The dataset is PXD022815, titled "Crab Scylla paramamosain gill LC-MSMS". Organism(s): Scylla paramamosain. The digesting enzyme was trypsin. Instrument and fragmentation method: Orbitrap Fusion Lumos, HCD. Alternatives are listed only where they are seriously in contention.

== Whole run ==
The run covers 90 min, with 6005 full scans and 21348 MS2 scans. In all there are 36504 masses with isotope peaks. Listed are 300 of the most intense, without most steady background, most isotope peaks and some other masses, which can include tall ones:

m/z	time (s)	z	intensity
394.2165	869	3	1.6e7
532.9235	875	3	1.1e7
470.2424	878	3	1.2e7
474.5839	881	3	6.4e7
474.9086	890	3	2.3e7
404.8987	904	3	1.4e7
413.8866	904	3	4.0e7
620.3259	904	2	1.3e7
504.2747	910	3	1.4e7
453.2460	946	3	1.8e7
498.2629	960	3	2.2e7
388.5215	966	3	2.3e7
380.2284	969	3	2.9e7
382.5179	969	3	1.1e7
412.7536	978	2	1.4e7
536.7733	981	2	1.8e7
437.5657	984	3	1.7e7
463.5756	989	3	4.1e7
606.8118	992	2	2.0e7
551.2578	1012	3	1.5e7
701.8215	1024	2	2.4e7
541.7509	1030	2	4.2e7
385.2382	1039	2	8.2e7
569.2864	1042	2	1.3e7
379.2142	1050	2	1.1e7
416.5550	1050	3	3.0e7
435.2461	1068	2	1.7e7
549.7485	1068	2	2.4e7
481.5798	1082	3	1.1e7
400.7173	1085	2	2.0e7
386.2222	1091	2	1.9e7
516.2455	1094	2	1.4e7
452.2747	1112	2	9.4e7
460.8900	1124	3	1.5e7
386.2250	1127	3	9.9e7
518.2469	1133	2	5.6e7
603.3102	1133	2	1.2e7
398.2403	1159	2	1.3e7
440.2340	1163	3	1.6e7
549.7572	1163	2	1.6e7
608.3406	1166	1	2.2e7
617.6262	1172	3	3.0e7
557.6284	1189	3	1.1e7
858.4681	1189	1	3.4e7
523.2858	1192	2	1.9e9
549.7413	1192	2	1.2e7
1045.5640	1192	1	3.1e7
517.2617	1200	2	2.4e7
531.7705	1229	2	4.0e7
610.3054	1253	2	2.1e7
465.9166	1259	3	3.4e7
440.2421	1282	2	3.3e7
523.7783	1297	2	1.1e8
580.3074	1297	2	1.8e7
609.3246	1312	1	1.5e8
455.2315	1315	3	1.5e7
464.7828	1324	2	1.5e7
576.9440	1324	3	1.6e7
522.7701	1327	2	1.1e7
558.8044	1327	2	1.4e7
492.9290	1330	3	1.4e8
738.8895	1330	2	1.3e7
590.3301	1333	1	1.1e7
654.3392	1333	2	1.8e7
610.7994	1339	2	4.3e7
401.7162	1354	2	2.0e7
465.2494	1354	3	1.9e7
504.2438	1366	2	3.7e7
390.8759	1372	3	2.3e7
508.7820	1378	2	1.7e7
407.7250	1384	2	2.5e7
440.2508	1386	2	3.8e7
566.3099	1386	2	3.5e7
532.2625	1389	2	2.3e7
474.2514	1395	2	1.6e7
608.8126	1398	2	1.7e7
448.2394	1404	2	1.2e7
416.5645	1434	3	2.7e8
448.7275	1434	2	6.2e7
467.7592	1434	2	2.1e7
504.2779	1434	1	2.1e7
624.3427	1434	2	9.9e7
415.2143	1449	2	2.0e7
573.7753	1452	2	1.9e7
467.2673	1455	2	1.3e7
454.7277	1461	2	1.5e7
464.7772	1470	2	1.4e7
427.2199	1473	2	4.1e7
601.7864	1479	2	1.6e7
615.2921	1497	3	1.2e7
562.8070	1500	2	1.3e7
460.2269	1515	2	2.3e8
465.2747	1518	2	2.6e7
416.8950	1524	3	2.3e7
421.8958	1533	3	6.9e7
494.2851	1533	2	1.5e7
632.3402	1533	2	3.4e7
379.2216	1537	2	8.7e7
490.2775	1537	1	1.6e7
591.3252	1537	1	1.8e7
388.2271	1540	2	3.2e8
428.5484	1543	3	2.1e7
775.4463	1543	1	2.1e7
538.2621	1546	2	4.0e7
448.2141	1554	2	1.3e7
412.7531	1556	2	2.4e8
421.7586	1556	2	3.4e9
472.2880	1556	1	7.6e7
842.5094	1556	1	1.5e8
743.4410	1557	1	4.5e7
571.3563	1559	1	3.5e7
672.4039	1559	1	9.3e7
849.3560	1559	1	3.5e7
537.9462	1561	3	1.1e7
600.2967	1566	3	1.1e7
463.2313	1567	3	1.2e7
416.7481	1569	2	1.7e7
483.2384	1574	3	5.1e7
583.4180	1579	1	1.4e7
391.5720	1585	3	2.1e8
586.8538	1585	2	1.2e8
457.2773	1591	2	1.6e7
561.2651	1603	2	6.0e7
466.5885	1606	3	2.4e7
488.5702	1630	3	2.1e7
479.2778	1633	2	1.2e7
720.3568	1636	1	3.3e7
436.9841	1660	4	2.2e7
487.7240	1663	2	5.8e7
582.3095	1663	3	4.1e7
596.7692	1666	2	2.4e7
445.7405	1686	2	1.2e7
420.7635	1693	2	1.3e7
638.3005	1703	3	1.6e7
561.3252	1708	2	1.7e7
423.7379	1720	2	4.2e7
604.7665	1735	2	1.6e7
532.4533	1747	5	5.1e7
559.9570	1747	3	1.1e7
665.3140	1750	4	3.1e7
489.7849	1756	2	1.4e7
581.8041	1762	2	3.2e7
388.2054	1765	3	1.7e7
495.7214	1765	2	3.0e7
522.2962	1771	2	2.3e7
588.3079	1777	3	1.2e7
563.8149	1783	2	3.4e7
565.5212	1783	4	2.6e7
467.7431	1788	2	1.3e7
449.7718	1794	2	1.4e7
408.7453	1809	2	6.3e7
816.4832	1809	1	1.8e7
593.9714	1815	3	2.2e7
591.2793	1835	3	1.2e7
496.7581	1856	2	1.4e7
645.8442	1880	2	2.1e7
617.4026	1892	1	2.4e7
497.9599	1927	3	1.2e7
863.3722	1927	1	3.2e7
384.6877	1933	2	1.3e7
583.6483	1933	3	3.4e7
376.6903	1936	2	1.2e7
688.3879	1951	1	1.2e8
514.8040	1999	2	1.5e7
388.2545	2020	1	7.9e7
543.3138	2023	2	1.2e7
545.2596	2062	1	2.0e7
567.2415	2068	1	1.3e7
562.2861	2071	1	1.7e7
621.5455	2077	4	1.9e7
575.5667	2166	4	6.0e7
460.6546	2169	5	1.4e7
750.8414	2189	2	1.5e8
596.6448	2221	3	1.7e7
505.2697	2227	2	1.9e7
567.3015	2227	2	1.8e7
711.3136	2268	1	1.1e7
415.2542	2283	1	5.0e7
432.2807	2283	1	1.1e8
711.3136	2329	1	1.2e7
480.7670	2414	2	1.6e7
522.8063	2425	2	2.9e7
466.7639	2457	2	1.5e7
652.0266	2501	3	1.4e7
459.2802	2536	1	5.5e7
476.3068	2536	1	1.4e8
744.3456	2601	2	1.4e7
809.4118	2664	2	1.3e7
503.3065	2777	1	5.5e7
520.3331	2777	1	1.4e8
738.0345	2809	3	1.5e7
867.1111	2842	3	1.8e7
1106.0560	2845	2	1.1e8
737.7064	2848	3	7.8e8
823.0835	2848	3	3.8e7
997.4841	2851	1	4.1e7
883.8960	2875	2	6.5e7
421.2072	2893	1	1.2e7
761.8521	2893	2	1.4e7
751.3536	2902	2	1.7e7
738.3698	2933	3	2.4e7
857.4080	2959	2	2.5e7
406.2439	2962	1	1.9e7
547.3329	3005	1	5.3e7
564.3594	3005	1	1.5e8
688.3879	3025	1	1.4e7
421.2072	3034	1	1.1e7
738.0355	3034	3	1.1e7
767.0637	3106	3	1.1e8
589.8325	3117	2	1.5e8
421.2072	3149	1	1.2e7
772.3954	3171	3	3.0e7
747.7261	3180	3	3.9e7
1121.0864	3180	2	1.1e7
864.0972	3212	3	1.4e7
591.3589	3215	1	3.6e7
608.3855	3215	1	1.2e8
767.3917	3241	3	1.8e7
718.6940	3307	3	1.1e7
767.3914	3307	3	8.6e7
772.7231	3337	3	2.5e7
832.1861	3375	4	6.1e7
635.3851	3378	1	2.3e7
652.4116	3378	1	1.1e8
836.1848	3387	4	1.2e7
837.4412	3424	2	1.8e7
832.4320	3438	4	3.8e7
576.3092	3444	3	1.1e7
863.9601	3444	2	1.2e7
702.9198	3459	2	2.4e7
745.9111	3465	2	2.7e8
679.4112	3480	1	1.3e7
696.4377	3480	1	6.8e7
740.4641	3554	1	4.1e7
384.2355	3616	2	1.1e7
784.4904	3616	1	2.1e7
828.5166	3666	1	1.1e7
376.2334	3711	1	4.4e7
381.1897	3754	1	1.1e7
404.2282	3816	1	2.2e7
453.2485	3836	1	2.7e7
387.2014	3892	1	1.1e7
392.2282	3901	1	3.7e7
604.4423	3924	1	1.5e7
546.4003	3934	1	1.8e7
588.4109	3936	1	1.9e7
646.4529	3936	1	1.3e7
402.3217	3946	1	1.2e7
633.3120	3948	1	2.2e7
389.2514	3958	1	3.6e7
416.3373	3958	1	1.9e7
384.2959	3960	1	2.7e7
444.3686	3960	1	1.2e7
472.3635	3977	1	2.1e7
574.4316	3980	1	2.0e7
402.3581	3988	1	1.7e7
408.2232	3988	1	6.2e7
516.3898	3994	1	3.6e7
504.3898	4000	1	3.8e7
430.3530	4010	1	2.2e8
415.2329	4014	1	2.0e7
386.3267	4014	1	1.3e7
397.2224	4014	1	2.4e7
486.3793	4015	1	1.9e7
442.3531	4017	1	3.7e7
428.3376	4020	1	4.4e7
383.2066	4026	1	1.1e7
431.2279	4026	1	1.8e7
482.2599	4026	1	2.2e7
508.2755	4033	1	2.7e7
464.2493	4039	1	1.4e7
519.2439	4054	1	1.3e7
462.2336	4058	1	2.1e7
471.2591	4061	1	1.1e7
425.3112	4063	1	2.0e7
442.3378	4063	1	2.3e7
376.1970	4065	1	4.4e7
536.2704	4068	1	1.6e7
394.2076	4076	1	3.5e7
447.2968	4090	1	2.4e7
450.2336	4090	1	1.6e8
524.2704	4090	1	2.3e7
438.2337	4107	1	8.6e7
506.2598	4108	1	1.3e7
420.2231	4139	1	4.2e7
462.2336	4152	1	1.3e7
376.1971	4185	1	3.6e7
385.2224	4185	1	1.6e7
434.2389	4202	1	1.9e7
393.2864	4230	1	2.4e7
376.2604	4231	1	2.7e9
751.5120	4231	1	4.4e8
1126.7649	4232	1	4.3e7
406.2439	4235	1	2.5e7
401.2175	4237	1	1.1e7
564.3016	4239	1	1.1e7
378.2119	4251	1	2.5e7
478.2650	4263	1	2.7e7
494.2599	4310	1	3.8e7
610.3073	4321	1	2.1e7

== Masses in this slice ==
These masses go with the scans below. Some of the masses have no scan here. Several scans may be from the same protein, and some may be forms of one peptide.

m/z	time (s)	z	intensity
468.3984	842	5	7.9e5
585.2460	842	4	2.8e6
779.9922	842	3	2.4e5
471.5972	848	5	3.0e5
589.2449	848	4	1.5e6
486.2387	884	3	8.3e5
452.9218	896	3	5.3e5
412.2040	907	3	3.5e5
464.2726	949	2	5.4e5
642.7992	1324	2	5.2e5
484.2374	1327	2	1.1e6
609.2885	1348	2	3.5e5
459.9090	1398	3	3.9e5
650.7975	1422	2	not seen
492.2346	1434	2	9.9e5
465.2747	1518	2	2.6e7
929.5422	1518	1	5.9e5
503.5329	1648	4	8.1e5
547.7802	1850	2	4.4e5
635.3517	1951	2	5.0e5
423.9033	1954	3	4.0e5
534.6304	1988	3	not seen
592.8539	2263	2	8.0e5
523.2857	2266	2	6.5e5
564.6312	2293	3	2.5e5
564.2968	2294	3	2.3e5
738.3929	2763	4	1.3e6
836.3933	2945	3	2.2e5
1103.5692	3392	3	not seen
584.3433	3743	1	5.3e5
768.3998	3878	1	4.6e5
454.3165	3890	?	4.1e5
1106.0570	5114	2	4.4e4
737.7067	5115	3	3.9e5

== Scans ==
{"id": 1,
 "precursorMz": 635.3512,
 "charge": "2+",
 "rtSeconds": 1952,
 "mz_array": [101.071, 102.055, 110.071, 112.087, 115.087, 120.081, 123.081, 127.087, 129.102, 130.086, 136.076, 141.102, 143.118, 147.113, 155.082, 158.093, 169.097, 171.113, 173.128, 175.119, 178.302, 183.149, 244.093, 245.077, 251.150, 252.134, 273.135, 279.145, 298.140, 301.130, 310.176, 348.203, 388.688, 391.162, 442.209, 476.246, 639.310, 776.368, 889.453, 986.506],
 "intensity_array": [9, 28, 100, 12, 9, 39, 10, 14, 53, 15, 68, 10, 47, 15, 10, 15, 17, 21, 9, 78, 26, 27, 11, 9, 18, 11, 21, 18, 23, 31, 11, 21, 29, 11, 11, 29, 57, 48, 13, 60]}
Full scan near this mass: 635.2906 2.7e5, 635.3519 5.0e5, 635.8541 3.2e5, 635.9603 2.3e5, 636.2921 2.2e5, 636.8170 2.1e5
Fragment assignments: 175.119 y1 | 476.246 y4 | 639.310 y5 | 776.368 y6 | 388.688 y6(2+) | 889.453 y7 | 986.506 y8 | 171.113 b2 | 158.093 y1-NH3 | 143.118 a2 | 251.150 int IH | 273.135 int HY-CO | 301.130 int HY | 348.203 int PIH | 102.055 E immonium | 110.071 H immonium | 112.087 R-NH3 immonium | 136.076 Y immonium
Possible peptides: {"GIIPIHYTAER": 0.99}
Source protein: Pyruvate kinase (O3P69_019659, A0AAW0SXD5)

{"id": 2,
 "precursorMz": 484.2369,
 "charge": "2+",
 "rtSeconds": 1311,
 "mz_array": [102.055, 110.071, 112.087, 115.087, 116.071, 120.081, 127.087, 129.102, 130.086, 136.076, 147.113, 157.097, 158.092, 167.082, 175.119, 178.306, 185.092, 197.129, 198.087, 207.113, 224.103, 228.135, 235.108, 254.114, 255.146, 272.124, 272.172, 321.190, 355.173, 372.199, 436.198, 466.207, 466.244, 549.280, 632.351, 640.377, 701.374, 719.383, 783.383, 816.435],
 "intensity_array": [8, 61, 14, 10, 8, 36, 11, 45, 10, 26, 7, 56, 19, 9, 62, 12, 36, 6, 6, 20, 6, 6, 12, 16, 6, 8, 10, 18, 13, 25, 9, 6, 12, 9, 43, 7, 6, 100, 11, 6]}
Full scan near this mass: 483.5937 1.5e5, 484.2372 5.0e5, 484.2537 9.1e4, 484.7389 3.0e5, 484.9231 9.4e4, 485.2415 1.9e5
Fragment assignments: 175.119 y1 | 436.198 y3 | 549.280 y4 | 783.383 y6 | 185.092 b2 | 272.124 b3 | 158.092 y1-NH3 | 372.199 y3-CH4SO | 632.351 y5-CH4SO | 719.383 y6-CH4SO | 816.435 y7-CH4SO | 167.082 b2-H2O | 254.114 b3-H2O | 157.097 a2 | 112.087 R-NH3 immonium | 120.081 F immonium
Possible peptides: {"SPSFINM[Oxidation]R": 0.99}
Source protein: Calpain-B (O3P69_006344, A0AAW0U279)

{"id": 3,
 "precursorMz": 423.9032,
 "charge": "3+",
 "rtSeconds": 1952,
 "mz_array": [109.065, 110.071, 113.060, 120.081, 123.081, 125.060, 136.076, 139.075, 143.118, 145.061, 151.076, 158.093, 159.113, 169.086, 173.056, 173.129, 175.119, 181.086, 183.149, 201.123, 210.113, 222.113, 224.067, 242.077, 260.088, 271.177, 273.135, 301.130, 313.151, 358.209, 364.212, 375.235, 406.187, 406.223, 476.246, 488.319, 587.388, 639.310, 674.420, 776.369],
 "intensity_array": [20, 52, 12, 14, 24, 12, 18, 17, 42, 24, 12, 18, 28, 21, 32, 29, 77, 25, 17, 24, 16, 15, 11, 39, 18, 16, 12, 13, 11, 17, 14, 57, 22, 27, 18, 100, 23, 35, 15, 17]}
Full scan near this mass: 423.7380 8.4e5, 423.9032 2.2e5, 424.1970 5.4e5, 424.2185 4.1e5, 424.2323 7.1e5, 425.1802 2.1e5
Same neutral mass as scan 1, at another charge and at about the same time. Recurring here: that scan's y1, y4, y5 and y6.
Fragment assignments: 175.119 y1 | 476.246 y4 | 639.310 y5 | 776.369 y6 | 158.093 y1-NH3 | 143.118 a2 | 110.071 H immonium | 136.076 Y immonium
Possible peptides: {"GIIPIHYTAER": 0.90}
Source protein: Pyruvate kinase (O3P69_019659, A0AAW0SXD5)
Another precursor seems to contribute: DGSVISIR [z=2] - 173.056 b2 | 260.088 b3 | 375.235 y3 | 488.319 y4 | 587.388 y5 | 674.420 y6

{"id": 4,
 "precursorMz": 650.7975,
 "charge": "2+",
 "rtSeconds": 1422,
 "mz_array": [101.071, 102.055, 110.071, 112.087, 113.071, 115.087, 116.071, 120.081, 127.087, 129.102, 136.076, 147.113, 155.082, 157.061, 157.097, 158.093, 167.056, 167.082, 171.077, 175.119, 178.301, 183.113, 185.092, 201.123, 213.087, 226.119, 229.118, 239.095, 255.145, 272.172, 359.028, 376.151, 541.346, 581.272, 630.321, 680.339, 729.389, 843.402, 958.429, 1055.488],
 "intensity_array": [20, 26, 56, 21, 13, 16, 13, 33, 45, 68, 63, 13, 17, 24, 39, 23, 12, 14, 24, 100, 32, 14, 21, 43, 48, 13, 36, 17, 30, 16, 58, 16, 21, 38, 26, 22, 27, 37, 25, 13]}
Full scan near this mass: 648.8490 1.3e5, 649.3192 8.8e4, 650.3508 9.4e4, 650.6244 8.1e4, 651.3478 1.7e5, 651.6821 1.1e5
Fragment assignments: 175.119 y1 | 581.272 y5 | 680.339 y6 | 843.402 y7 | 958.429 y8 | 1055.488 y9 | 158.093 y1-NH3 | 157.061 b2-H2O | 376.151 int PDY | 112.087 R-NH3 immonium | 136.076 Y immonium
Possible peptides: {"SSAPDYVGSM[Dioxidation]VR": 0.80, "something else": 0.20}
Source protein: Uncharacterized protein (O3P69_019719, A0AAW0T121), if the peptide is right

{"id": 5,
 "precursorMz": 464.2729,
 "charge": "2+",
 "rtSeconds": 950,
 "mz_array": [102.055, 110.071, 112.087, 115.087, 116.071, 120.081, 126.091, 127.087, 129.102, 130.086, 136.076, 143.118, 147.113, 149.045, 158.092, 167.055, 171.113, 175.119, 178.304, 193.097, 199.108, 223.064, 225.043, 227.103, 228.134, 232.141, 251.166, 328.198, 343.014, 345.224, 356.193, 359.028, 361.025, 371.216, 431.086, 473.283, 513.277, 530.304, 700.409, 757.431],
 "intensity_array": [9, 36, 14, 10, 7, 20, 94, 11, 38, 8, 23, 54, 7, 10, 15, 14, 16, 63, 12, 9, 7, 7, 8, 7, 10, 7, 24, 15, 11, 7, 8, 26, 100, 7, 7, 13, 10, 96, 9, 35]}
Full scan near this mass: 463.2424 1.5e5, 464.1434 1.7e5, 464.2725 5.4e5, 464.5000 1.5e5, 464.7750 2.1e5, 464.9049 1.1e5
Fragment assignments: 175.119 y1 | 232.141 y2 | 473.283 y4 | 700.409 y7 | 228.134 b3 | 356.193 b5 | 158.092 y1-NH3 | 129.102 a2 | 328.198 a5 | 112.087 R-NH3 immonium
Possible peptides: {"GVAAGVLQGR": 0.65, "something else": 0.35}
Source protein: Homologous recombination OB-fold protein OB-fold domain-containing protein (O3P69_019128, A0AAW0SYR7), if the peptide is right

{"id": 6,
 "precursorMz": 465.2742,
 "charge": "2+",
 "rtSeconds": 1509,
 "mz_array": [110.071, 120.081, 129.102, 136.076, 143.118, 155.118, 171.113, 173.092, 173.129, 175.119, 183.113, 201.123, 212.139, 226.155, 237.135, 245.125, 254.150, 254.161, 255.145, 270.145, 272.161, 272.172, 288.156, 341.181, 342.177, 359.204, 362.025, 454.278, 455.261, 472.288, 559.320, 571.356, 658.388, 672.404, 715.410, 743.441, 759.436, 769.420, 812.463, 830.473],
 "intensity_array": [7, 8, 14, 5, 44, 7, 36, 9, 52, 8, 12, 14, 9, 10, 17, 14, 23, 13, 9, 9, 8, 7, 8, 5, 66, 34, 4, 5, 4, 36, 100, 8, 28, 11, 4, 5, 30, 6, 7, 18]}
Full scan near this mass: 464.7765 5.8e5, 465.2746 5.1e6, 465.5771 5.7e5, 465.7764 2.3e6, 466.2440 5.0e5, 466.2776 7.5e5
Fragment assignments: 359.204 y3 | 472.288 y4 | 559.320 y5 | 658.388 y6 | 759.436 y7 | 830.473 y8 | 171.113 b2 | 272.161 b3 | 245.125 y2-NH3 | 342.177 y3-NH3 | 454.278 y4-H2O | 455.261 y4-NH3 | 812.463 y8-H2O | 254.150 b3-H2O | 143.118 a2 | 173.092 int AT | 173.129 int TV-CO | 183.113 int TV-H2O | 201.123 int TV | 254.161 int PR | 270.145 int TVS-H2O | 288.156 int TVS
Possible peptides: {"VATVSLPRS": 0.99}
Source protein: Trypsin (P00761, Sus scrofa), a common contaminant

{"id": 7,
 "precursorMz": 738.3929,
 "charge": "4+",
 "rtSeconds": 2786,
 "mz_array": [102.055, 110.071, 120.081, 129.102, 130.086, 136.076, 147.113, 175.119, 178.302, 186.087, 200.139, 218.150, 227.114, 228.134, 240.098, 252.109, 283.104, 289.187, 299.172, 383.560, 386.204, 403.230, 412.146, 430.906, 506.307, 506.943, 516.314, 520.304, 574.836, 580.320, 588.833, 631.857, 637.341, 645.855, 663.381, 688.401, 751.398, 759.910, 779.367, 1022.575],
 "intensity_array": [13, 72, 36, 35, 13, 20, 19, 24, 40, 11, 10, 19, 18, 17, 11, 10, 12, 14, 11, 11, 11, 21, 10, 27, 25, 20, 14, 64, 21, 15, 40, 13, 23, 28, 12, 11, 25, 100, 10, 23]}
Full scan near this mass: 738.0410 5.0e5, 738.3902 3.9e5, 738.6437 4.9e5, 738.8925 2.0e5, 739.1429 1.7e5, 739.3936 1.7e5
Fragment assignments: 147.113 y1 | 218.150 y2 | 289.187 y3 | 403.230 y4 | 516.314 y5 | 663.381 y6 | 520.304 b9(2+) | 588.833 b10(2+) | 645.855 b11(2+) | 430.906 b11(3+) | 759.910 b13(2+) | 506.943 b13(3+) | 129.102 y1-H2O | 130.086 y1-NH3 | 200.139 y2-H2O | 386.204 y4-NH3 | 227.114 b2-NH3 | 1022.575 b9-NH3 | 580.320 b10-NH3(2+) | 637.341 b11-NH3(2+) | 751.398 b13-NH3(2+) | 186.087 int NA | 228.134 int QV | 252.109 int HN | 299.172 int INA | 102.055 E immonium | 110.071 H immonium | 120.081 F immonium
Possible peptides: {"SRIQVRLGEHNIDVLEGNEQFINAAK": 0.90}
Source protein: Trypsin (P00761, Sus scrofa), a common contaminant

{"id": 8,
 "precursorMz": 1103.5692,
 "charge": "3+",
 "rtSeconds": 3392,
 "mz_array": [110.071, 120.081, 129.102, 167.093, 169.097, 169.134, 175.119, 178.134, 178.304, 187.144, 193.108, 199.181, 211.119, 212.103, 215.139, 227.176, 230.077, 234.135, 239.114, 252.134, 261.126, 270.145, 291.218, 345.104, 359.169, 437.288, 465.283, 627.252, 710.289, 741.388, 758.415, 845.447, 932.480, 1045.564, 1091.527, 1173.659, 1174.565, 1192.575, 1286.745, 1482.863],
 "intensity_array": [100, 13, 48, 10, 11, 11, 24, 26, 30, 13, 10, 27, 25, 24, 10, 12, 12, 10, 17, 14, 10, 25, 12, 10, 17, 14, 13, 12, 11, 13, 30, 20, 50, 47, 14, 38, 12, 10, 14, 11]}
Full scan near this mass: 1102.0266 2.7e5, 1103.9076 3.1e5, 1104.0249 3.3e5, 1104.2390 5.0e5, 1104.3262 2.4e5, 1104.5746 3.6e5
Fragment assignments: 175.119 y1 | 758.415 y7 | 845.447 y8 | 932.480 y9 | 1045.564 y10 | 1173.659 y11 | 1286.745 y12 | 227.176 b2 | 465.283 b4 | 1091.527 b10 | 1192.575 b11 | 359.169 y3-NH3 | 741.388 y7-NH3 | 1482.863 y14-CH4SO | 1174.565 b11-H2O | 199.181 a2 | 437.288 a4 | 169.097 int PA | 187.144 int IT-CO | 211.119 int TH-CO | 212.103 int PN | 215.139 int IT | 230.077 int DN | 239.114 int TH | 252.134 int PAT-H2O | 261.126 int IM[Oxidation] | 270.145 int PAT | 345.104 int DND | 627.252 int PNFN[Ammonia-loss]GN | 110.071 H immonium | 120.081 F immonium
Possible peptides: {"IITHPNFN[Ammonia-loss]GNTLDNDIM[Oxidation]LIKLSSPATLNSR": 0.10, "IITHPN[Ammonia-loss]FNGNTLDNDIM[Oxidation]LIKLSSPATLNSR": 0.10, "IITHPNFNGN[Ammonia-loss]TLDNDIM[Oxidation]LIKLSSPATLNSR": 0.10, "something else": 0.70}
These differ only in where the modification sits.
Source protein: Trypsin (P00761, Sus scrofa), a common contaminant, if the peptide is right

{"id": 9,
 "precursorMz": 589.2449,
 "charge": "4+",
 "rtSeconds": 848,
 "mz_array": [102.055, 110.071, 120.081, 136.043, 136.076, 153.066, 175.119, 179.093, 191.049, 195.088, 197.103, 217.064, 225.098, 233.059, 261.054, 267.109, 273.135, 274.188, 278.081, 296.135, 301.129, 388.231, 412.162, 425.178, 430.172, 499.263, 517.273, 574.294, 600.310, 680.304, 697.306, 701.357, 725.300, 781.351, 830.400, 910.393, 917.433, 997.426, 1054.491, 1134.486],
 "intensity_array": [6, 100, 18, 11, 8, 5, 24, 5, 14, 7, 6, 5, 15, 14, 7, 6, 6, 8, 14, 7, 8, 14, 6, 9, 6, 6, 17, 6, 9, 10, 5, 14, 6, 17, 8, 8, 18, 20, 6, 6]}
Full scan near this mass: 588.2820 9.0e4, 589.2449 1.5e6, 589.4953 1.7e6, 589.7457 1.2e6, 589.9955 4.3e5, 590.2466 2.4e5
Fragment assignments: 175.119 y1 | 274.188 y2 | 388.231 y3 | 517.273 y4 | 680.304 y5 | 781.351 y6 | 910.393 y7 | 997.426 y8 | 1134.486 y9 | 499.263 y4-H2O | 195.088 int HG | 197.103 int SH-CO | 225.098 int SH | 267.109 int HE | 273.135 int YH-CO | 296.135 int HGT | 301.129 int YH | 412.162 int HEY-H2O | 425.178 int GTHE | 430.172 int HEY | 102.055 E immonium | 110.071 H immonium | 120.081 F immonium | 136.076 Y immonium
Possible peptides: {"M[Oxidation]NFSHGTHEYHSETM[Dioxidation]ENVR": 0.85, "something else": 0.15}
Source protein: Pyruvate kinase (O3P69_019659, A0AAW0SXD5)

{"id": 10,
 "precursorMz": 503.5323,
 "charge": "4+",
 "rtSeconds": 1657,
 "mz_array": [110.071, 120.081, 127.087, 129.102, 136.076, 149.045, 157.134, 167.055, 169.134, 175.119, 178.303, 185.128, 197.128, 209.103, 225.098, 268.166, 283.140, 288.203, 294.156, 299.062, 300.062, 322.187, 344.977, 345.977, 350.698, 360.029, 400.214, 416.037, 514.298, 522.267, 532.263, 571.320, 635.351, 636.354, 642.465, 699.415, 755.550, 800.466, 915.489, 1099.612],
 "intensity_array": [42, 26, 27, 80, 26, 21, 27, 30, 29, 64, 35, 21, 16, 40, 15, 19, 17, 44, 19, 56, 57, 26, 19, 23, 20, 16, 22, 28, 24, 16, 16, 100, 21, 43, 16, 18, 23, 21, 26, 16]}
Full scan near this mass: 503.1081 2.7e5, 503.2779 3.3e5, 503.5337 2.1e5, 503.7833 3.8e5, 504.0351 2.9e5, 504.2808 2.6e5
Fragment assignments: 175.119 y1 | 288.203 y2 | 514.298 y4 | 571.320 y5 | 699.415 y6 | 800.466 y7 | 915.489 y8 | 1099.612 y10 | 532.263 b5 | 400.214 b8(2+) | 268.166 int PVA | 110.071 H immonium
Possible peptides: {"IGHSHPVAIALDTKGPEIR": 0.99}
Source protein: Pyruvate kinase (O3P69_019659, A0AAW0SXD5)

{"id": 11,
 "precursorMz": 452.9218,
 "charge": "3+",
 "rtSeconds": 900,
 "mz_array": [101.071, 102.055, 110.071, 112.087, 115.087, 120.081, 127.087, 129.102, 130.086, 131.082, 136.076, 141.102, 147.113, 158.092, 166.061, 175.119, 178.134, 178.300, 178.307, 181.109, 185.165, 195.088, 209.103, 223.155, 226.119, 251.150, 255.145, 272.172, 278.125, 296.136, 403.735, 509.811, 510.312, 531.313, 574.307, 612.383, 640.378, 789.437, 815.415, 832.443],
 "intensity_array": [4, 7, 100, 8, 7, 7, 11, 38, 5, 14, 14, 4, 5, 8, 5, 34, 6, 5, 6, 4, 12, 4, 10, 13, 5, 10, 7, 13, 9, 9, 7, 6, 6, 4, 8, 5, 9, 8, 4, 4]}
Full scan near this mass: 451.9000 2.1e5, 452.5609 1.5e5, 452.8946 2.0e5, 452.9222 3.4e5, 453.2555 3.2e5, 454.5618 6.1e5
Fragment assignments: -
Possible peptides: not identified

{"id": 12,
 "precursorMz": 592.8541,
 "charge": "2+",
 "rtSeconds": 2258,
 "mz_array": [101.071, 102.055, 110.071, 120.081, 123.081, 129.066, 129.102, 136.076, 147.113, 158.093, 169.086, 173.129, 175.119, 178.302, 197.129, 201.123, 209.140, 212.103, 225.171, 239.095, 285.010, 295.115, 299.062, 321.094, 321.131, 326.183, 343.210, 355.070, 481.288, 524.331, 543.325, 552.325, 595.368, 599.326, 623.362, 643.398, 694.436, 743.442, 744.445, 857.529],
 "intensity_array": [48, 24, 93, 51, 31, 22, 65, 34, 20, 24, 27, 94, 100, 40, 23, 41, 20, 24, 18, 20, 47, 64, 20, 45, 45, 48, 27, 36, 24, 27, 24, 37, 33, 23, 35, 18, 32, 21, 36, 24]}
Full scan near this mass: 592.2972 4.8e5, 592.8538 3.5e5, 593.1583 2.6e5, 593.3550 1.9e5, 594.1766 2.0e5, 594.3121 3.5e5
Fragment assignments: 175.119 y1 | 343.210 y3 | 543.325 y5 | 201.123 b2 | 158.093 y1-NH3 | 326.183 y3-NH3 | 173.129 a2 | 101.071 Q immonium
Possible peptides: {"TVQLTVTVPAR": 0.99}
Source protein: Papilin (O3P69_006372, A0AAW0U5C0)

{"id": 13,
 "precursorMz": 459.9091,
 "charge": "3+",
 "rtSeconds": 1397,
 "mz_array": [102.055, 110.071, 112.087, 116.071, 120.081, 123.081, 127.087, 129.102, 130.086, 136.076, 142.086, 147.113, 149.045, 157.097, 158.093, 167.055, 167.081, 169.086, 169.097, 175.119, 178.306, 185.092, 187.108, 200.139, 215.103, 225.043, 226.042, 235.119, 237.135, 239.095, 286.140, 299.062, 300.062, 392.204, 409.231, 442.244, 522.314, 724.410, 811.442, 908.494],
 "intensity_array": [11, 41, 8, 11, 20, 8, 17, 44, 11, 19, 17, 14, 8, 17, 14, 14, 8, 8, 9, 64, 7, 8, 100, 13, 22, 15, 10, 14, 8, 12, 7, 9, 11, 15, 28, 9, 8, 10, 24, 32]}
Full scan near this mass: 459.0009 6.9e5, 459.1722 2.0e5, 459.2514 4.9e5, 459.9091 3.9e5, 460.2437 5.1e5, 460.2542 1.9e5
Fragment assignments: 175.119 y1 | 409.231 y3 | 522.314 y4 | 724.410 y6 | 811.442 y7 | 908.494 y8 | 215.103 b2 | 286.140 b3 | 158.093 y1-NH3 | 392.204 y3-NH3 | 187.108 a2 | 157.097 int SP-CO | 167.081 int SP-H2O | 185.092 int SP | 235.119 int PH | 110.071 H immonium | 112.087 R-NH3 immonium
Possible peptides: {"DVASPPSTTLPHR": 0.99}
Source protein: Uncharacterized protein (O3P69_019719, A0AAW0T121)

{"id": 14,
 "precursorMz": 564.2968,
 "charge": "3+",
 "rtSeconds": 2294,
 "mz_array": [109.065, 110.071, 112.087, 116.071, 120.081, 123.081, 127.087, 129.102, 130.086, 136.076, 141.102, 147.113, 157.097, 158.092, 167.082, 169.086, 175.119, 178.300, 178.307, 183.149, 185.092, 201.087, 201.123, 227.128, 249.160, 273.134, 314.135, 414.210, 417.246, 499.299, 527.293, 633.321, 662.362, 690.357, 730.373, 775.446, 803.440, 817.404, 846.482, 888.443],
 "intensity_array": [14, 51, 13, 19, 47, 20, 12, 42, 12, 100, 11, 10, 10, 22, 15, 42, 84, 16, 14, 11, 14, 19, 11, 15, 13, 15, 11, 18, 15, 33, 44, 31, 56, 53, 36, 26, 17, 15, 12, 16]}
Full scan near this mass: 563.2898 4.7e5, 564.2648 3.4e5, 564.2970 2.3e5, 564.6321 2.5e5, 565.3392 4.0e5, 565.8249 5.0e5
Fragment assignments: 175.119 y1 | 417.246 y3 | 633.321 y5 | 730.373 y6 | 817.404 y7 | 888.443 y8 | 414.210 b4 | 527.293 b5 | 690.357 b6 | 803.440 b7 | 158.092 y1-NH3 | 499.299 a5 | 662.362 a6 | 775.446 a7 | 157.097 int SP-CO | 167.082 int SP-H2O | 185.092 int SP | 201.087 int EA | 314.135 int PSE | 112.087 R-NH3 immonium | 136.076 Y immonium
Possible peptides: {"RGEALYLASPSELER": 0.99}
Source protein: Uncharacterized protein (O3P69_019719, A0AAW0T121)

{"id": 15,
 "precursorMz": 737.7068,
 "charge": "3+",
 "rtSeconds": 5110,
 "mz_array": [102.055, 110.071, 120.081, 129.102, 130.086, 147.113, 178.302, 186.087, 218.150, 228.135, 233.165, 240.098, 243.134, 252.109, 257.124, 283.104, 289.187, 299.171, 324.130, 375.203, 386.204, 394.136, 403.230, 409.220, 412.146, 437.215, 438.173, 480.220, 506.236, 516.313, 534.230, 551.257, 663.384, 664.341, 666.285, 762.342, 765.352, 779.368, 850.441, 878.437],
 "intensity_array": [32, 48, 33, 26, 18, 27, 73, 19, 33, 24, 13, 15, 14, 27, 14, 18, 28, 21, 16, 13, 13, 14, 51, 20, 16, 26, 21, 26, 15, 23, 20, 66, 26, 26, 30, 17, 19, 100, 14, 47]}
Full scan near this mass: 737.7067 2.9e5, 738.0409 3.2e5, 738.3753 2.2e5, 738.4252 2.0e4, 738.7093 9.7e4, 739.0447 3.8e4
Compared with scan 7, this peptide measures about 739.44 Da lighter. Shared peaks include that scan's y1, y2, y3, y4, y5 and y6.
Fragment assignments: 147.113 y1 | 218.150 y2 | 289.187 y3 | 403.230 y4 | 516.313 y5 | 663.384 y6 | 437.215 b4 | 551.257 b5 | 664.341 b6 | 779.368 b7 | 878.437 b8 | 129.102 y1-H2O | 130.086 y1-NH3 | 386.204 y4-NH3 | 534.230 b5-NH3 | 762.342 b7-NH3 | 409.220 a4 | 850.441 a8 | 186.087 int NA | 228.135 int NI | 243.134 int LE | 252.109 int HN | 257.124 int NAA | 299.171 int INA | 324.130 int GEH | 375.203 int FIN | 438.173 int GEHN | 480.220 int HNID | 102.055 E immonium | 110.071 H immonium | 120.081 F immonium
Possible peptides: {"LGEHNIDVLEGNEQFINAAK": 0.99}
Source protein: Trypsin (P00761, Sus scrofa), a common contaminant

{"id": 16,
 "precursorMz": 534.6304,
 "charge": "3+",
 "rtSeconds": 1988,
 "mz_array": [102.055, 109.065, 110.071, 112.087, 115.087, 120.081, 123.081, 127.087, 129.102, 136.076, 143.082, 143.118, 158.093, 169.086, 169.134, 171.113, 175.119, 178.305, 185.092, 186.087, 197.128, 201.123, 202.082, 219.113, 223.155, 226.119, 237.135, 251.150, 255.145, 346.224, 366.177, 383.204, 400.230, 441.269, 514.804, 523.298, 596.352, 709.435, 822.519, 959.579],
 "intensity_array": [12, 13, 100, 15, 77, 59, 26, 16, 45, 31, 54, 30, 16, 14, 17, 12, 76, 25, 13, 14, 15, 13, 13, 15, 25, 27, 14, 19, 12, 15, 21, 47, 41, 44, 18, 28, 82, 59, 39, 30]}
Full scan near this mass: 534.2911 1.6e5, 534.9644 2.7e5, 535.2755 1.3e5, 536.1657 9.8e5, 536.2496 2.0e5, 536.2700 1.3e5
Fragment assignments: 175.119 y1 | 400.230 y3 | 596.352 y5 | 709.435 y6 | 822.519 y7 | 959.579 y8 | 143.082 b2 | 158.093 y1-NH3 | 383.204 y3-NH3 | 115.087 a2 | 169.134 int PV-CO | 186.087 int AN | 197.128 int PV | 202.082 int NS | 223.155 int HI-CO | 226.119 int PQ | 237.135 int VH | 251.150 int HI | 366.177 int EVH | 102.055 E immonium | 110.071 H immonium | 112.087 R-NH3 immonium
Possible peptides: {"AAANSEVHILPVPQR": 0.99}
Source protein: Reelin (O3P69_014024, A0AAW0SRQ4)

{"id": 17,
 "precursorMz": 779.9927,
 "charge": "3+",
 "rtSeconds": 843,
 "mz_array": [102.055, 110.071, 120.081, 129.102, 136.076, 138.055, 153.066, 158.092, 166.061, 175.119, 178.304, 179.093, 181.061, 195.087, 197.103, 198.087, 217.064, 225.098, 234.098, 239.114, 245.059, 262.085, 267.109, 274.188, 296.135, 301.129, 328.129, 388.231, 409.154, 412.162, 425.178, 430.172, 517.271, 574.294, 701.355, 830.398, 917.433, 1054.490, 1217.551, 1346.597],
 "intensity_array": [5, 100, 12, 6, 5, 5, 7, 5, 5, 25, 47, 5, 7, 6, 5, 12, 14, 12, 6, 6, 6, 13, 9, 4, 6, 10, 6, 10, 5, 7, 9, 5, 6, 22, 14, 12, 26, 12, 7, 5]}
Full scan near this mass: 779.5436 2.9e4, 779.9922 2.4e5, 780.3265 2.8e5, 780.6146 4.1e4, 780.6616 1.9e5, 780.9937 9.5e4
Relative to scan 9, this peptide measures about 15.99 Da lighter. Shared peaks include scan 9's y1, y2, y3 and y4.
Fragment assignments: 175.119 y1 | 274.188 y2 | 388.231 y3 | 517.271 y4 | 262.085 b2 | 409.154 b3 | 158.092 y1-NH3 | 701.355 y6-CH4SO | 830.398 y7-CH4SO | 917.433 y8-CH4SO | 1054.490 y9-CH4SO | 1217.551 y10-CH4SO | 1346.597 y11-CH4SO | 198.087 b2-CH4SO | 245.059 b2-NH3 | 296.135 int HGT | 412.162 int HEY-H2O | 425.178 int GTHE | 430.172 int HEY | 102.055 E immonium | 110.071 H immonium | 120.081 F immonium | 136.076 Y immonium
Possible peptides: {"M[Oxidation]NFSHGTHEYHSETM[Oxidation]ENVR": 0.90}
Source protein: Pyruvate kinase (O3P69_019659, A0AAW0SXD5)

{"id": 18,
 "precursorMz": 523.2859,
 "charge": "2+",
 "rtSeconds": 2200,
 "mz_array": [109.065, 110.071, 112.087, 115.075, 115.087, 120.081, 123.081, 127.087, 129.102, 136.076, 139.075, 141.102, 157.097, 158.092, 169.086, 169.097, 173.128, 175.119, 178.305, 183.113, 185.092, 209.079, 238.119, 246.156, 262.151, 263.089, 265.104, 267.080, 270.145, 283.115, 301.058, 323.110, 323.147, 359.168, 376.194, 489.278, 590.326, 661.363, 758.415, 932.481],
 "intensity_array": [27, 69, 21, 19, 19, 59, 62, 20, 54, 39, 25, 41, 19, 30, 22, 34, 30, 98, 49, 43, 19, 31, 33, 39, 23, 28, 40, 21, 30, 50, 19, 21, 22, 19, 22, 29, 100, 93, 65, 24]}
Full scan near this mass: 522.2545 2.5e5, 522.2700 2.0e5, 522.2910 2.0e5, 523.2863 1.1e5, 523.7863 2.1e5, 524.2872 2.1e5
Fragment assignments: 175.119 y1 | 262.151 y2 | 376.194 y3 | 489.278 y4 | 590.326 y5 | 661.363 y6 | 758.415 y7 | 932.481 y9 | 158.092 y1-NH3 | 359.168 y3-NH3 | 183.113 b2-H2O | 270.145 b3-H2O | 173.128 a2 | 141.102 int PA-CO | 157.097 int SP-CO | 169.097 int PA | 185.092 int SP | 112.087 R-NH3 immonium
Possible peptides: {"LSSPATLNSR": 0.99}
Source protein: Trypsin (P00761, Sus scrofa), a common contaminant

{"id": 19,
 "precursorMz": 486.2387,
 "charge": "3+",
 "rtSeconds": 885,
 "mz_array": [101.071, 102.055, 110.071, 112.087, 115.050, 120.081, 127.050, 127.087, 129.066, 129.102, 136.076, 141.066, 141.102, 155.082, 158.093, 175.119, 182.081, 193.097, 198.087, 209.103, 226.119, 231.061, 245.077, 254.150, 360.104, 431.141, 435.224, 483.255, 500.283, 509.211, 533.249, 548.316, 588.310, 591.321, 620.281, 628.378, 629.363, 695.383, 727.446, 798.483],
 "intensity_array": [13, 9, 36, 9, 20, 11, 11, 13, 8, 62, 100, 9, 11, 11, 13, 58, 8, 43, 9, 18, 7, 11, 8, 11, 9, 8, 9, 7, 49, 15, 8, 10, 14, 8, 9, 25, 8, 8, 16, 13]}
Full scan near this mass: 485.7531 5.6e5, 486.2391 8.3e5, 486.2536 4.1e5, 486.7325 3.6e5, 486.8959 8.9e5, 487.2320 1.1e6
Fragment assignments: 175.119 y1 | 500.283 y4 | 628.378 y5 | 727.446 y6 | 798.483 y7 | 115.050 b2 | 158.093 y1-NH3 | 483.255 y4-NH3 | 360.104 int DDE | 431.141 int ADDE | 102.055 E immonium | 112.087 R-NH3 immonium
Possible peptides: {"GGGGADDEAVKPVER": 0.90}
Source protein: Uncharacterized protein (O3P69_019719, A0AAW0T121)

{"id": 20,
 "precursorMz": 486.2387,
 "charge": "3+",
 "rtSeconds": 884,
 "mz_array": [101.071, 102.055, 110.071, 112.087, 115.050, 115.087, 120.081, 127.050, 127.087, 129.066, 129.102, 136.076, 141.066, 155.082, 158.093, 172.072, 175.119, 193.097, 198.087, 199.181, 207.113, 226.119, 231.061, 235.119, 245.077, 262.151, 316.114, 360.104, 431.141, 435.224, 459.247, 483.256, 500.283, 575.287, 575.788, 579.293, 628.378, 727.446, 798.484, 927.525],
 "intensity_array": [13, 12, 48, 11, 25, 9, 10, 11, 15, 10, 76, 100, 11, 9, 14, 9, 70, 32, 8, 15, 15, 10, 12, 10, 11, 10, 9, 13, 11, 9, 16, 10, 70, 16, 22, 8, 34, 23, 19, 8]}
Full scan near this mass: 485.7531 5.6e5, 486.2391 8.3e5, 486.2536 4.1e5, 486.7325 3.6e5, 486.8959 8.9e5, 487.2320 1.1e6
The same precursor as scan 19 and at about the same time. Recurring here: that scan's b2, y1, y4, y5, y6 and y7.
Fragment assignments: 175.119 y1 | 500.283 y4 | 628.378 y5 | 727.446 y6 | 798.484 y7 | 927.525 y8 | 579.293 y10(2+) | 115.050 b2 | 172.072 b3 | 158.093 y1-NH3 | 483.256 y4-NH3 | 316.114 int DEA | 360.104 int DDE | 431.141 int ADDE | 102.055 E immonium | 112.087 R-NH3 immonium
Possible peptides: {"GGGGADDEAVKPVER": 0.99}
Source protein: Uncharacterized protein (O3P69_019719, A0AAW0T121)

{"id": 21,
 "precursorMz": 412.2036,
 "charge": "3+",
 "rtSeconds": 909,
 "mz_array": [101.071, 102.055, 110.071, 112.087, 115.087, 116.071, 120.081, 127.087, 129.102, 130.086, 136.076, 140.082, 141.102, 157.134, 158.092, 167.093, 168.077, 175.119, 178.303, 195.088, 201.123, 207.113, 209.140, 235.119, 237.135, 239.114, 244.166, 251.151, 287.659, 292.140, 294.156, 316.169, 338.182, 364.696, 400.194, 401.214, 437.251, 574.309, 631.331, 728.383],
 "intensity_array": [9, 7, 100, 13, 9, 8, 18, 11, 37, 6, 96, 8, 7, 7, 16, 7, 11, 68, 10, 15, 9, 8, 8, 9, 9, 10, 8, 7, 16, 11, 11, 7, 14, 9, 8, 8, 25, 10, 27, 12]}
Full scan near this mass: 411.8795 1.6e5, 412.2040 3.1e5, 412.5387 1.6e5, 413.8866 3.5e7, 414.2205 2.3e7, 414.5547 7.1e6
Fragment assignments: 175.119 y1 | 338.182 y2 | 437.251 y3 | 574.309 y4 | 287.659 y4(2+) | 631.331 y5 | 316.169 y5(2+) | 728.383 y6 | 364.696 y6(2+) | 168.077 b2-H2O | 239.114 b3-H2O | 101.071 a1 | 158.092 a2 | 167.093 int GH-CO | 195.088 int GH | 209.140 int HV-CO | 237.135 int HV | 292.140 int PGH | 294.156 int GHV | 110.071 H immonium | 112.087 R-NH3 immonium | 136.076 Y immonium
Possible peptides: {"QGAYSPGHVYR": 0.99}
Source protein: beta-N-acetylhexosaminidase (O3P69_016133, A0AAW0SHX7)

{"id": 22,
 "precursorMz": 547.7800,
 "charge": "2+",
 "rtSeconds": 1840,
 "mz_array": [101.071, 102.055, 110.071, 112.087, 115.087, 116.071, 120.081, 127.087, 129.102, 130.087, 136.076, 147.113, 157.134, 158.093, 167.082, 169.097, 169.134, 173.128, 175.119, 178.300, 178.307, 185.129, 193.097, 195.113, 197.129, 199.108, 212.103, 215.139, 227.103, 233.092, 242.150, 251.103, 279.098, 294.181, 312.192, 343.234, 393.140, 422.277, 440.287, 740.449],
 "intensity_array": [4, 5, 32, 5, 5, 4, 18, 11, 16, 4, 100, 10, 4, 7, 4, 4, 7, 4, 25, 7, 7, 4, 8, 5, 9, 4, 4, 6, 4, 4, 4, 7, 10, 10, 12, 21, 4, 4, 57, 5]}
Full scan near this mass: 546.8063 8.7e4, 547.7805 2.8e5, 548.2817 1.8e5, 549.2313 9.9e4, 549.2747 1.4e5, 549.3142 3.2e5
Fragment assignments: 147.113 y1 | 343.234 y3 | 440.287 y4 | 393.140 b4 | 129.102 y1-H2O | 130.087 y1-NH3 | 422.277 y4-H2O | 169.134 int VP-CO | 195.113 int PP | 197.129 int VP | 251.103 int YD-CO | 279.098 int YD | 294.181 int VPP | 136.076 Y immonium
Possible peptides: {"GGYDYVPPVK": 0.90}
Source protein: Beta-lactamase-related domain-containing protein (O3P69_000599, A0AAW0UQ57)

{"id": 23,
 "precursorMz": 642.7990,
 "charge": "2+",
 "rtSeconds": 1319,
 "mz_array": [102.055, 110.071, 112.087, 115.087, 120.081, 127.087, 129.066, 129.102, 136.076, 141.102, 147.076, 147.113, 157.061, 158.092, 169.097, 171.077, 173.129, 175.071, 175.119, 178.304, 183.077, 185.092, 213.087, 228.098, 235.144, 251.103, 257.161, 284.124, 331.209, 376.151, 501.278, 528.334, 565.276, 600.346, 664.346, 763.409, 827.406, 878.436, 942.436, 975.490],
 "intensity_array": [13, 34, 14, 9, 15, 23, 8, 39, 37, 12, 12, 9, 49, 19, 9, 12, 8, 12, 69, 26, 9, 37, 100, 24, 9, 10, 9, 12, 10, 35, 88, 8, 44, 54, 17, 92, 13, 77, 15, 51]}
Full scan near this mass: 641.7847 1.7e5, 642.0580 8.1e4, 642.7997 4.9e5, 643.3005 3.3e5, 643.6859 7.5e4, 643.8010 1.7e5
Fragment assignments: 175.119 y1 | 565.276 y5 | 664.346 y6 | 827.406 y7 | 942.436 y8 | 175.071 b2 | 158.092 y1-NH3 | 257.161 y2-NH3 | 501.278 y5-CH4SO | 600.346 y6-CH4SO | 763.409 y7-CH4SO | 878.436 y8-CH4SO | 975.490 y9-CH4SO | 157.061 b2-H2O | 228.098 b3-H2O | 147.076 a2 | 284.124 int APD | 376.151 int PDY | 112.087 R-NH3 immonium | 136.076 Y immonium
Possible peptides: {"SSAPDYVGSM[Oxidation]VR": 0.99}
Source protein: Uncharacterized protein (O3P69_019719, A0AAW0T121)

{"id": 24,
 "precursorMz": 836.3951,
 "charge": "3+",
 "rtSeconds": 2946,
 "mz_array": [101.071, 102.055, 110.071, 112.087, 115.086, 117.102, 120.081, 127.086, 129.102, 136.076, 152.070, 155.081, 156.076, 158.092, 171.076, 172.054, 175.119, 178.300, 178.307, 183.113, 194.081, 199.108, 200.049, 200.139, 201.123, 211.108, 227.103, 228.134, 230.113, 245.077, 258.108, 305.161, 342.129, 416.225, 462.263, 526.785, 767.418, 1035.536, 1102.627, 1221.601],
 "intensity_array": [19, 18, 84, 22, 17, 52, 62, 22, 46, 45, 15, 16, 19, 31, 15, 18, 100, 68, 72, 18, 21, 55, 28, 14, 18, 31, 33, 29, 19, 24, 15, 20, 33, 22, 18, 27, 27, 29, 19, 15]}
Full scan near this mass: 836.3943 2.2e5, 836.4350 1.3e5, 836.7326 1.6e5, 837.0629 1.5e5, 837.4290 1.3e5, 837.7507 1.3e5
Fragment assignments: 175.119 y1 | 767.418 y6 | 462.263 y7(2+) | 526.785 y8(2+) | 228.134 b2 | 158.092 y1-NH3 | 305.161 y2-NH3 | 1035.536 y8-NH3 | 1221.601 y10-NH3 | 211.108 b2-NH3 | 200.139 a2 | 342.129 int PED | 101.071 Q immonium | 102.055 E immonium | 112.087 R-NH3 immonium | 120.081 F immonium
Possible peptides: {"VQPEDNTQEVEADERINAFFR": 0.90}
Source protein: Calpain-B (O3P69_006344, A0AAW0U279)

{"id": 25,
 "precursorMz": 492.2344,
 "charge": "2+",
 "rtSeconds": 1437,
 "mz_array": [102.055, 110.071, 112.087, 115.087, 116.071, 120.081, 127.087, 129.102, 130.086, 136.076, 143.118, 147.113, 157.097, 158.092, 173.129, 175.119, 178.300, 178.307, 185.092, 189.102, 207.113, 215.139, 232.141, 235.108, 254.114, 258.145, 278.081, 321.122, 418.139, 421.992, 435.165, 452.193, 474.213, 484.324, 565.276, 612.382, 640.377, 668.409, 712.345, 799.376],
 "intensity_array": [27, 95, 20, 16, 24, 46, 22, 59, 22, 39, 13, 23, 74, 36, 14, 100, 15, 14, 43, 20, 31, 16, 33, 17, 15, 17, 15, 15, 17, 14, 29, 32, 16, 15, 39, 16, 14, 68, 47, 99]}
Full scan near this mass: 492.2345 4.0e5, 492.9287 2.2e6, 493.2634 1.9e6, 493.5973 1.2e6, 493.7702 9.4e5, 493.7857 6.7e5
Against scan 2, the neutral mass is about 16.00 Da heavier. Recurring here: that scan's b2 and y1. Moved by the same mass: scan 2's y3 to 452.193, y4 to 565.276, y6 to 799.376.
Fragment assignments: 175.119 y1 | 452.193 y3 | 565.276 y4 | 712.345 y5 | 799.376 y6 | 185.092 b2 | 158.092 y1-NH3 | 321.122 y2-NH3 | 435.165 y3-NH3 | 254.114 b3-H2O | 157.097 a2 | 207.113 int SF-CO | 235.108 int SF | 278.081 int NM[Dioxidation] | 112.087 R-NH3 immonium | 120.081 F immonium
Possible peptides: {"SPSFINM[Dioxidation]R": 0.90}
Source protein: Calpain-B (O3P69_006344, A0AAW0U279)

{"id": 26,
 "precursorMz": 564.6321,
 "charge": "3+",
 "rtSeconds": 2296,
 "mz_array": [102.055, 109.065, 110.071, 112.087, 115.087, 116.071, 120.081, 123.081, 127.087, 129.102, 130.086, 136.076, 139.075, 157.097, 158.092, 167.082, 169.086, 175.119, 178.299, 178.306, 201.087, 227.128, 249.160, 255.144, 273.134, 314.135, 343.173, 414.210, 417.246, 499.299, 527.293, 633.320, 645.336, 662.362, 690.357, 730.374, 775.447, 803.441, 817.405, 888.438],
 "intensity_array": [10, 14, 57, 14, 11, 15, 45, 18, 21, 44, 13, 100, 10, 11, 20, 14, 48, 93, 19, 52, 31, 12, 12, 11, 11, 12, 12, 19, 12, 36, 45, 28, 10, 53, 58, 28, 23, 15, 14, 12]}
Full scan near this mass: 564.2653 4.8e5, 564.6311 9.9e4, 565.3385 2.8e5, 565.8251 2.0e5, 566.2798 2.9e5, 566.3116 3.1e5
Fragment assignments: 175.119 y1 | 417.246 y3 | 633.320 y5 | 730.374 y6 | 817.405 y7 | 888.438 y8 | 343.173 b3 | 414.210 b4 | 527.293 b5 | 690.357 b6 | 803.441 b7 | 158.092 y1-NH3 | 255.144 b5-H2O(2+) | 499.299 a5 | 662.362 a6 | 775.447 a7 | 201.087 int EA | 314.135 int PSE | 102.055 E immonium | 112.087 R-NH3 immonium | 136.076 Y immonium
Possible peptides: {"RGEALYLASPSELER via the M+1 peak": 0.99}
Source protein: Uncharacterized protein (O3P69_019719, A0AAW0T121)

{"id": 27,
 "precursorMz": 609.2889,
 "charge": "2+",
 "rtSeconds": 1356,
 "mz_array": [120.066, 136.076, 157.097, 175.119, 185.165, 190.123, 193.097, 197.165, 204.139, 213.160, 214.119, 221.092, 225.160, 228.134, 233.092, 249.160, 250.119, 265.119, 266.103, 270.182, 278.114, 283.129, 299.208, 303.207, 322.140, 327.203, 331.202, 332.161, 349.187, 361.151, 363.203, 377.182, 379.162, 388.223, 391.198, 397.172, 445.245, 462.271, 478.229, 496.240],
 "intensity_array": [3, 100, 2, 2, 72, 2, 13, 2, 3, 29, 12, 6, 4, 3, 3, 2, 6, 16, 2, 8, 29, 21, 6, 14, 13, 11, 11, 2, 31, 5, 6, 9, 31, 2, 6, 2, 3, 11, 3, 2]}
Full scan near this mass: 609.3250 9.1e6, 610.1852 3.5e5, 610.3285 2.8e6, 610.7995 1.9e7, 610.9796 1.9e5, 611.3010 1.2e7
Fragment assignments: 175.119 y1 | 322.140 int AYS | 379.162 int GAYS | 136.076 Y immonium
Possible peptides: {"[Gln->pyro-Glu]-QGAYSPGHVYR": 0.60, "something else": 0.40}
Source protein: beta-N-acetylhexosaminidase (O3P69_016133, A0AAW0SHX7), if the peptide is right

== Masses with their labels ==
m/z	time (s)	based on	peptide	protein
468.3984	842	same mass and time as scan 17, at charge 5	M[Oxidation]NFSHGTHEYHSETM[Oxidation]ENVR	Pyruvate kinase (A0AAW0SXD5)
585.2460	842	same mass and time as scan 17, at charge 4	M[Oxidation]NFSHGTHEYHSETM[Oxidation]ENVR	Pyruvate kinase (A0AAW0SXD5)
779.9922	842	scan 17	M[Oxidation]NFSHGTHEYHSETM[Oxidation]ENVR	Pyruvate kinase (A0AAW0SXD5)
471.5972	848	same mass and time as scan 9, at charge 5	M[Oxidation]NFSHGTHEYHSETM[Dioxidation]ENVR	Pyruvate kinase (A0AAW0SXD5)
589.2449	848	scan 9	M[Oxidation]NFSHGTHEYHSETM[Dioxidation]ENVR	Pyruvate kinase (A0AAW0SXD5)
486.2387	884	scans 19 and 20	GGGGADDEAVKPVER	Uncharacterized protein (A0AAW0T121)
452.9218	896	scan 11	not assigned	-
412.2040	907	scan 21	QGAYSPGHVYR	beta-N-acetylhexosaminidase (A0AAW0SHX7)
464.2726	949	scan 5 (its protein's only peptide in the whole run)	GVAAGVLQGR (uncertain)	Homologous recombination OB-fold protein OB-fold domain-containing protein (A0AAW0SYR7), if the peptide is right (rests on one peptide)
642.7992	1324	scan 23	SSAPDYVGSM[Oxidation]VR	Uncharacterized protein (A0AAW0T121)
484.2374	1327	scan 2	SPSFINM[Oxidation]R	Calpain-B (A0AAW0U279)
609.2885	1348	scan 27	[Gln->pyro-Glu]-QGAYSPGHVYR (uncertain)	beta-N-acetylhexosaminidase (A0AAW0SHX7), if the peptide is right
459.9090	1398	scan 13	DVASPPSTTLPHR	Uncharacterized protein (A0AAW0T121)
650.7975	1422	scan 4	SSAPDYVGSM[Dioxidation]VR (uncertain)	Uncharacterized protein (A0AAW0T121), if the peptide is right
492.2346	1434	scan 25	SPSFINM[Dioxidation]R	Calpain-B (A0AAW0U279)
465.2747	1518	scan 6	VATVSLPRS	Trypsin (P00761) of Sus scrofa, a contaminant
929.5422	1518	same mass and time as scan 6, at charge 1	VATVSLPRS	Trypsin (P00761) of Sus scrofa, a contaminant
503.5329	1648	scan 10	IGHSHPVAIALDTKGPEIR	Pyruvate kinase (A0AAW0SXD5)
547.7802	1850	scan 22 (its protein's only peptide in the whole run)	GGYDYVPPVK	Beta-lactamase-related domain-containing protein (A0AAW0UQ57) (rests on one peptide)
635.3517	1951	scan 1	GIIPIHYTAER	Pyruvate kinase (A0AAW0SXD5)
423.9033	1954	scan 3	GIIPIHYTAER	Pyruvate kinase (A0AAW0SXD5)
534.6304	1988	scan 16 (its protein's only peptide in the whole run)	AAANSEVHILPVPQR	Reelin (A0AAW0SRQ4) (rests on one peptide)
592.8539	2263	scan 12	TVQLTVTVPAR	Papilin (A0AAW0U5C0)
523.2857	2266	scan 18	LSSPATLNSR	Trypsin (P00761) of Sus scrofa, a contaminant
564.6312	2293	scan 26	RGEALYLASPSELER via the M+1 peak	Uncharacterized protein (A0AAW0T121)
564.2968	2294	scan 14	RGEALYLASPSELER	Uncharacterized protein (A0AAW0T121)
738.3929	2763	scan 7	SRIQVRLGEHNIDVLEGNEQFINAAK	Trypsin (P00761) of Sus scrofa, a contaminant
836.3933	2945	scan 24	VQPEDNTQEVEADERINAFFR	Calpain-B (A0AAW0U279)
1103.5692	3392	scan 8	IITHPNFN[Ammonia-loss]GNTLDNDIM[Oxidation]LIKLSSPATLNSR (only a guess)	Trypsin (P00761) of Sus scrofa, a contaminant, if the peptide is right
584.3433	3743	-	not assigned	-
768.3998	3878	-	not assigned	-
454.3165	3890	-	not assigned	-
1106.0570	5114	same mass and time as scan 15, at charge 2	LGEHNIDVLEGNEQFINAAK	Trypsin (P00761) of Sus scrofa, a contaminant
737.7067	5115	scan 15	LGEHNIDVLEGNEQFINAAK	Trypsin (P00761) of Sus scrofa, a contaminant

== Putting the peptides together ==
- Scans 1, 3, 9, 10 and 17: 3 peptides of Pyruvate kinase (O3P69_019659, A0AAW0SXD5). These scans cover residues 68-86, 96-114 and 452-462 of its 515 residues.
- Scans 2, 24 and 25: 2 peptides of Calpain-B (O3P69_006344, A0AAW0U279). These scans cover residues 959-966 and 1022-1042 of its 1202 residues.
- Scans 6, 7, 15 and 18: 4 peptides of Trypsin (P00761, Sus scrofa), a common contaminant. These scans cover residues 52-77 and 98-116 of its 231 residues. Scan 8 may belong here too.
- Scans 13, 14, 19, 20, 23 and 26: 4 peptides of Uncharacterized protein (O3P69_019719, A0AAW0T121). These scans cover residues 407-421, 427-438, 522-534 and 630-644 of its 770 residues. Scan 4 may belong here too.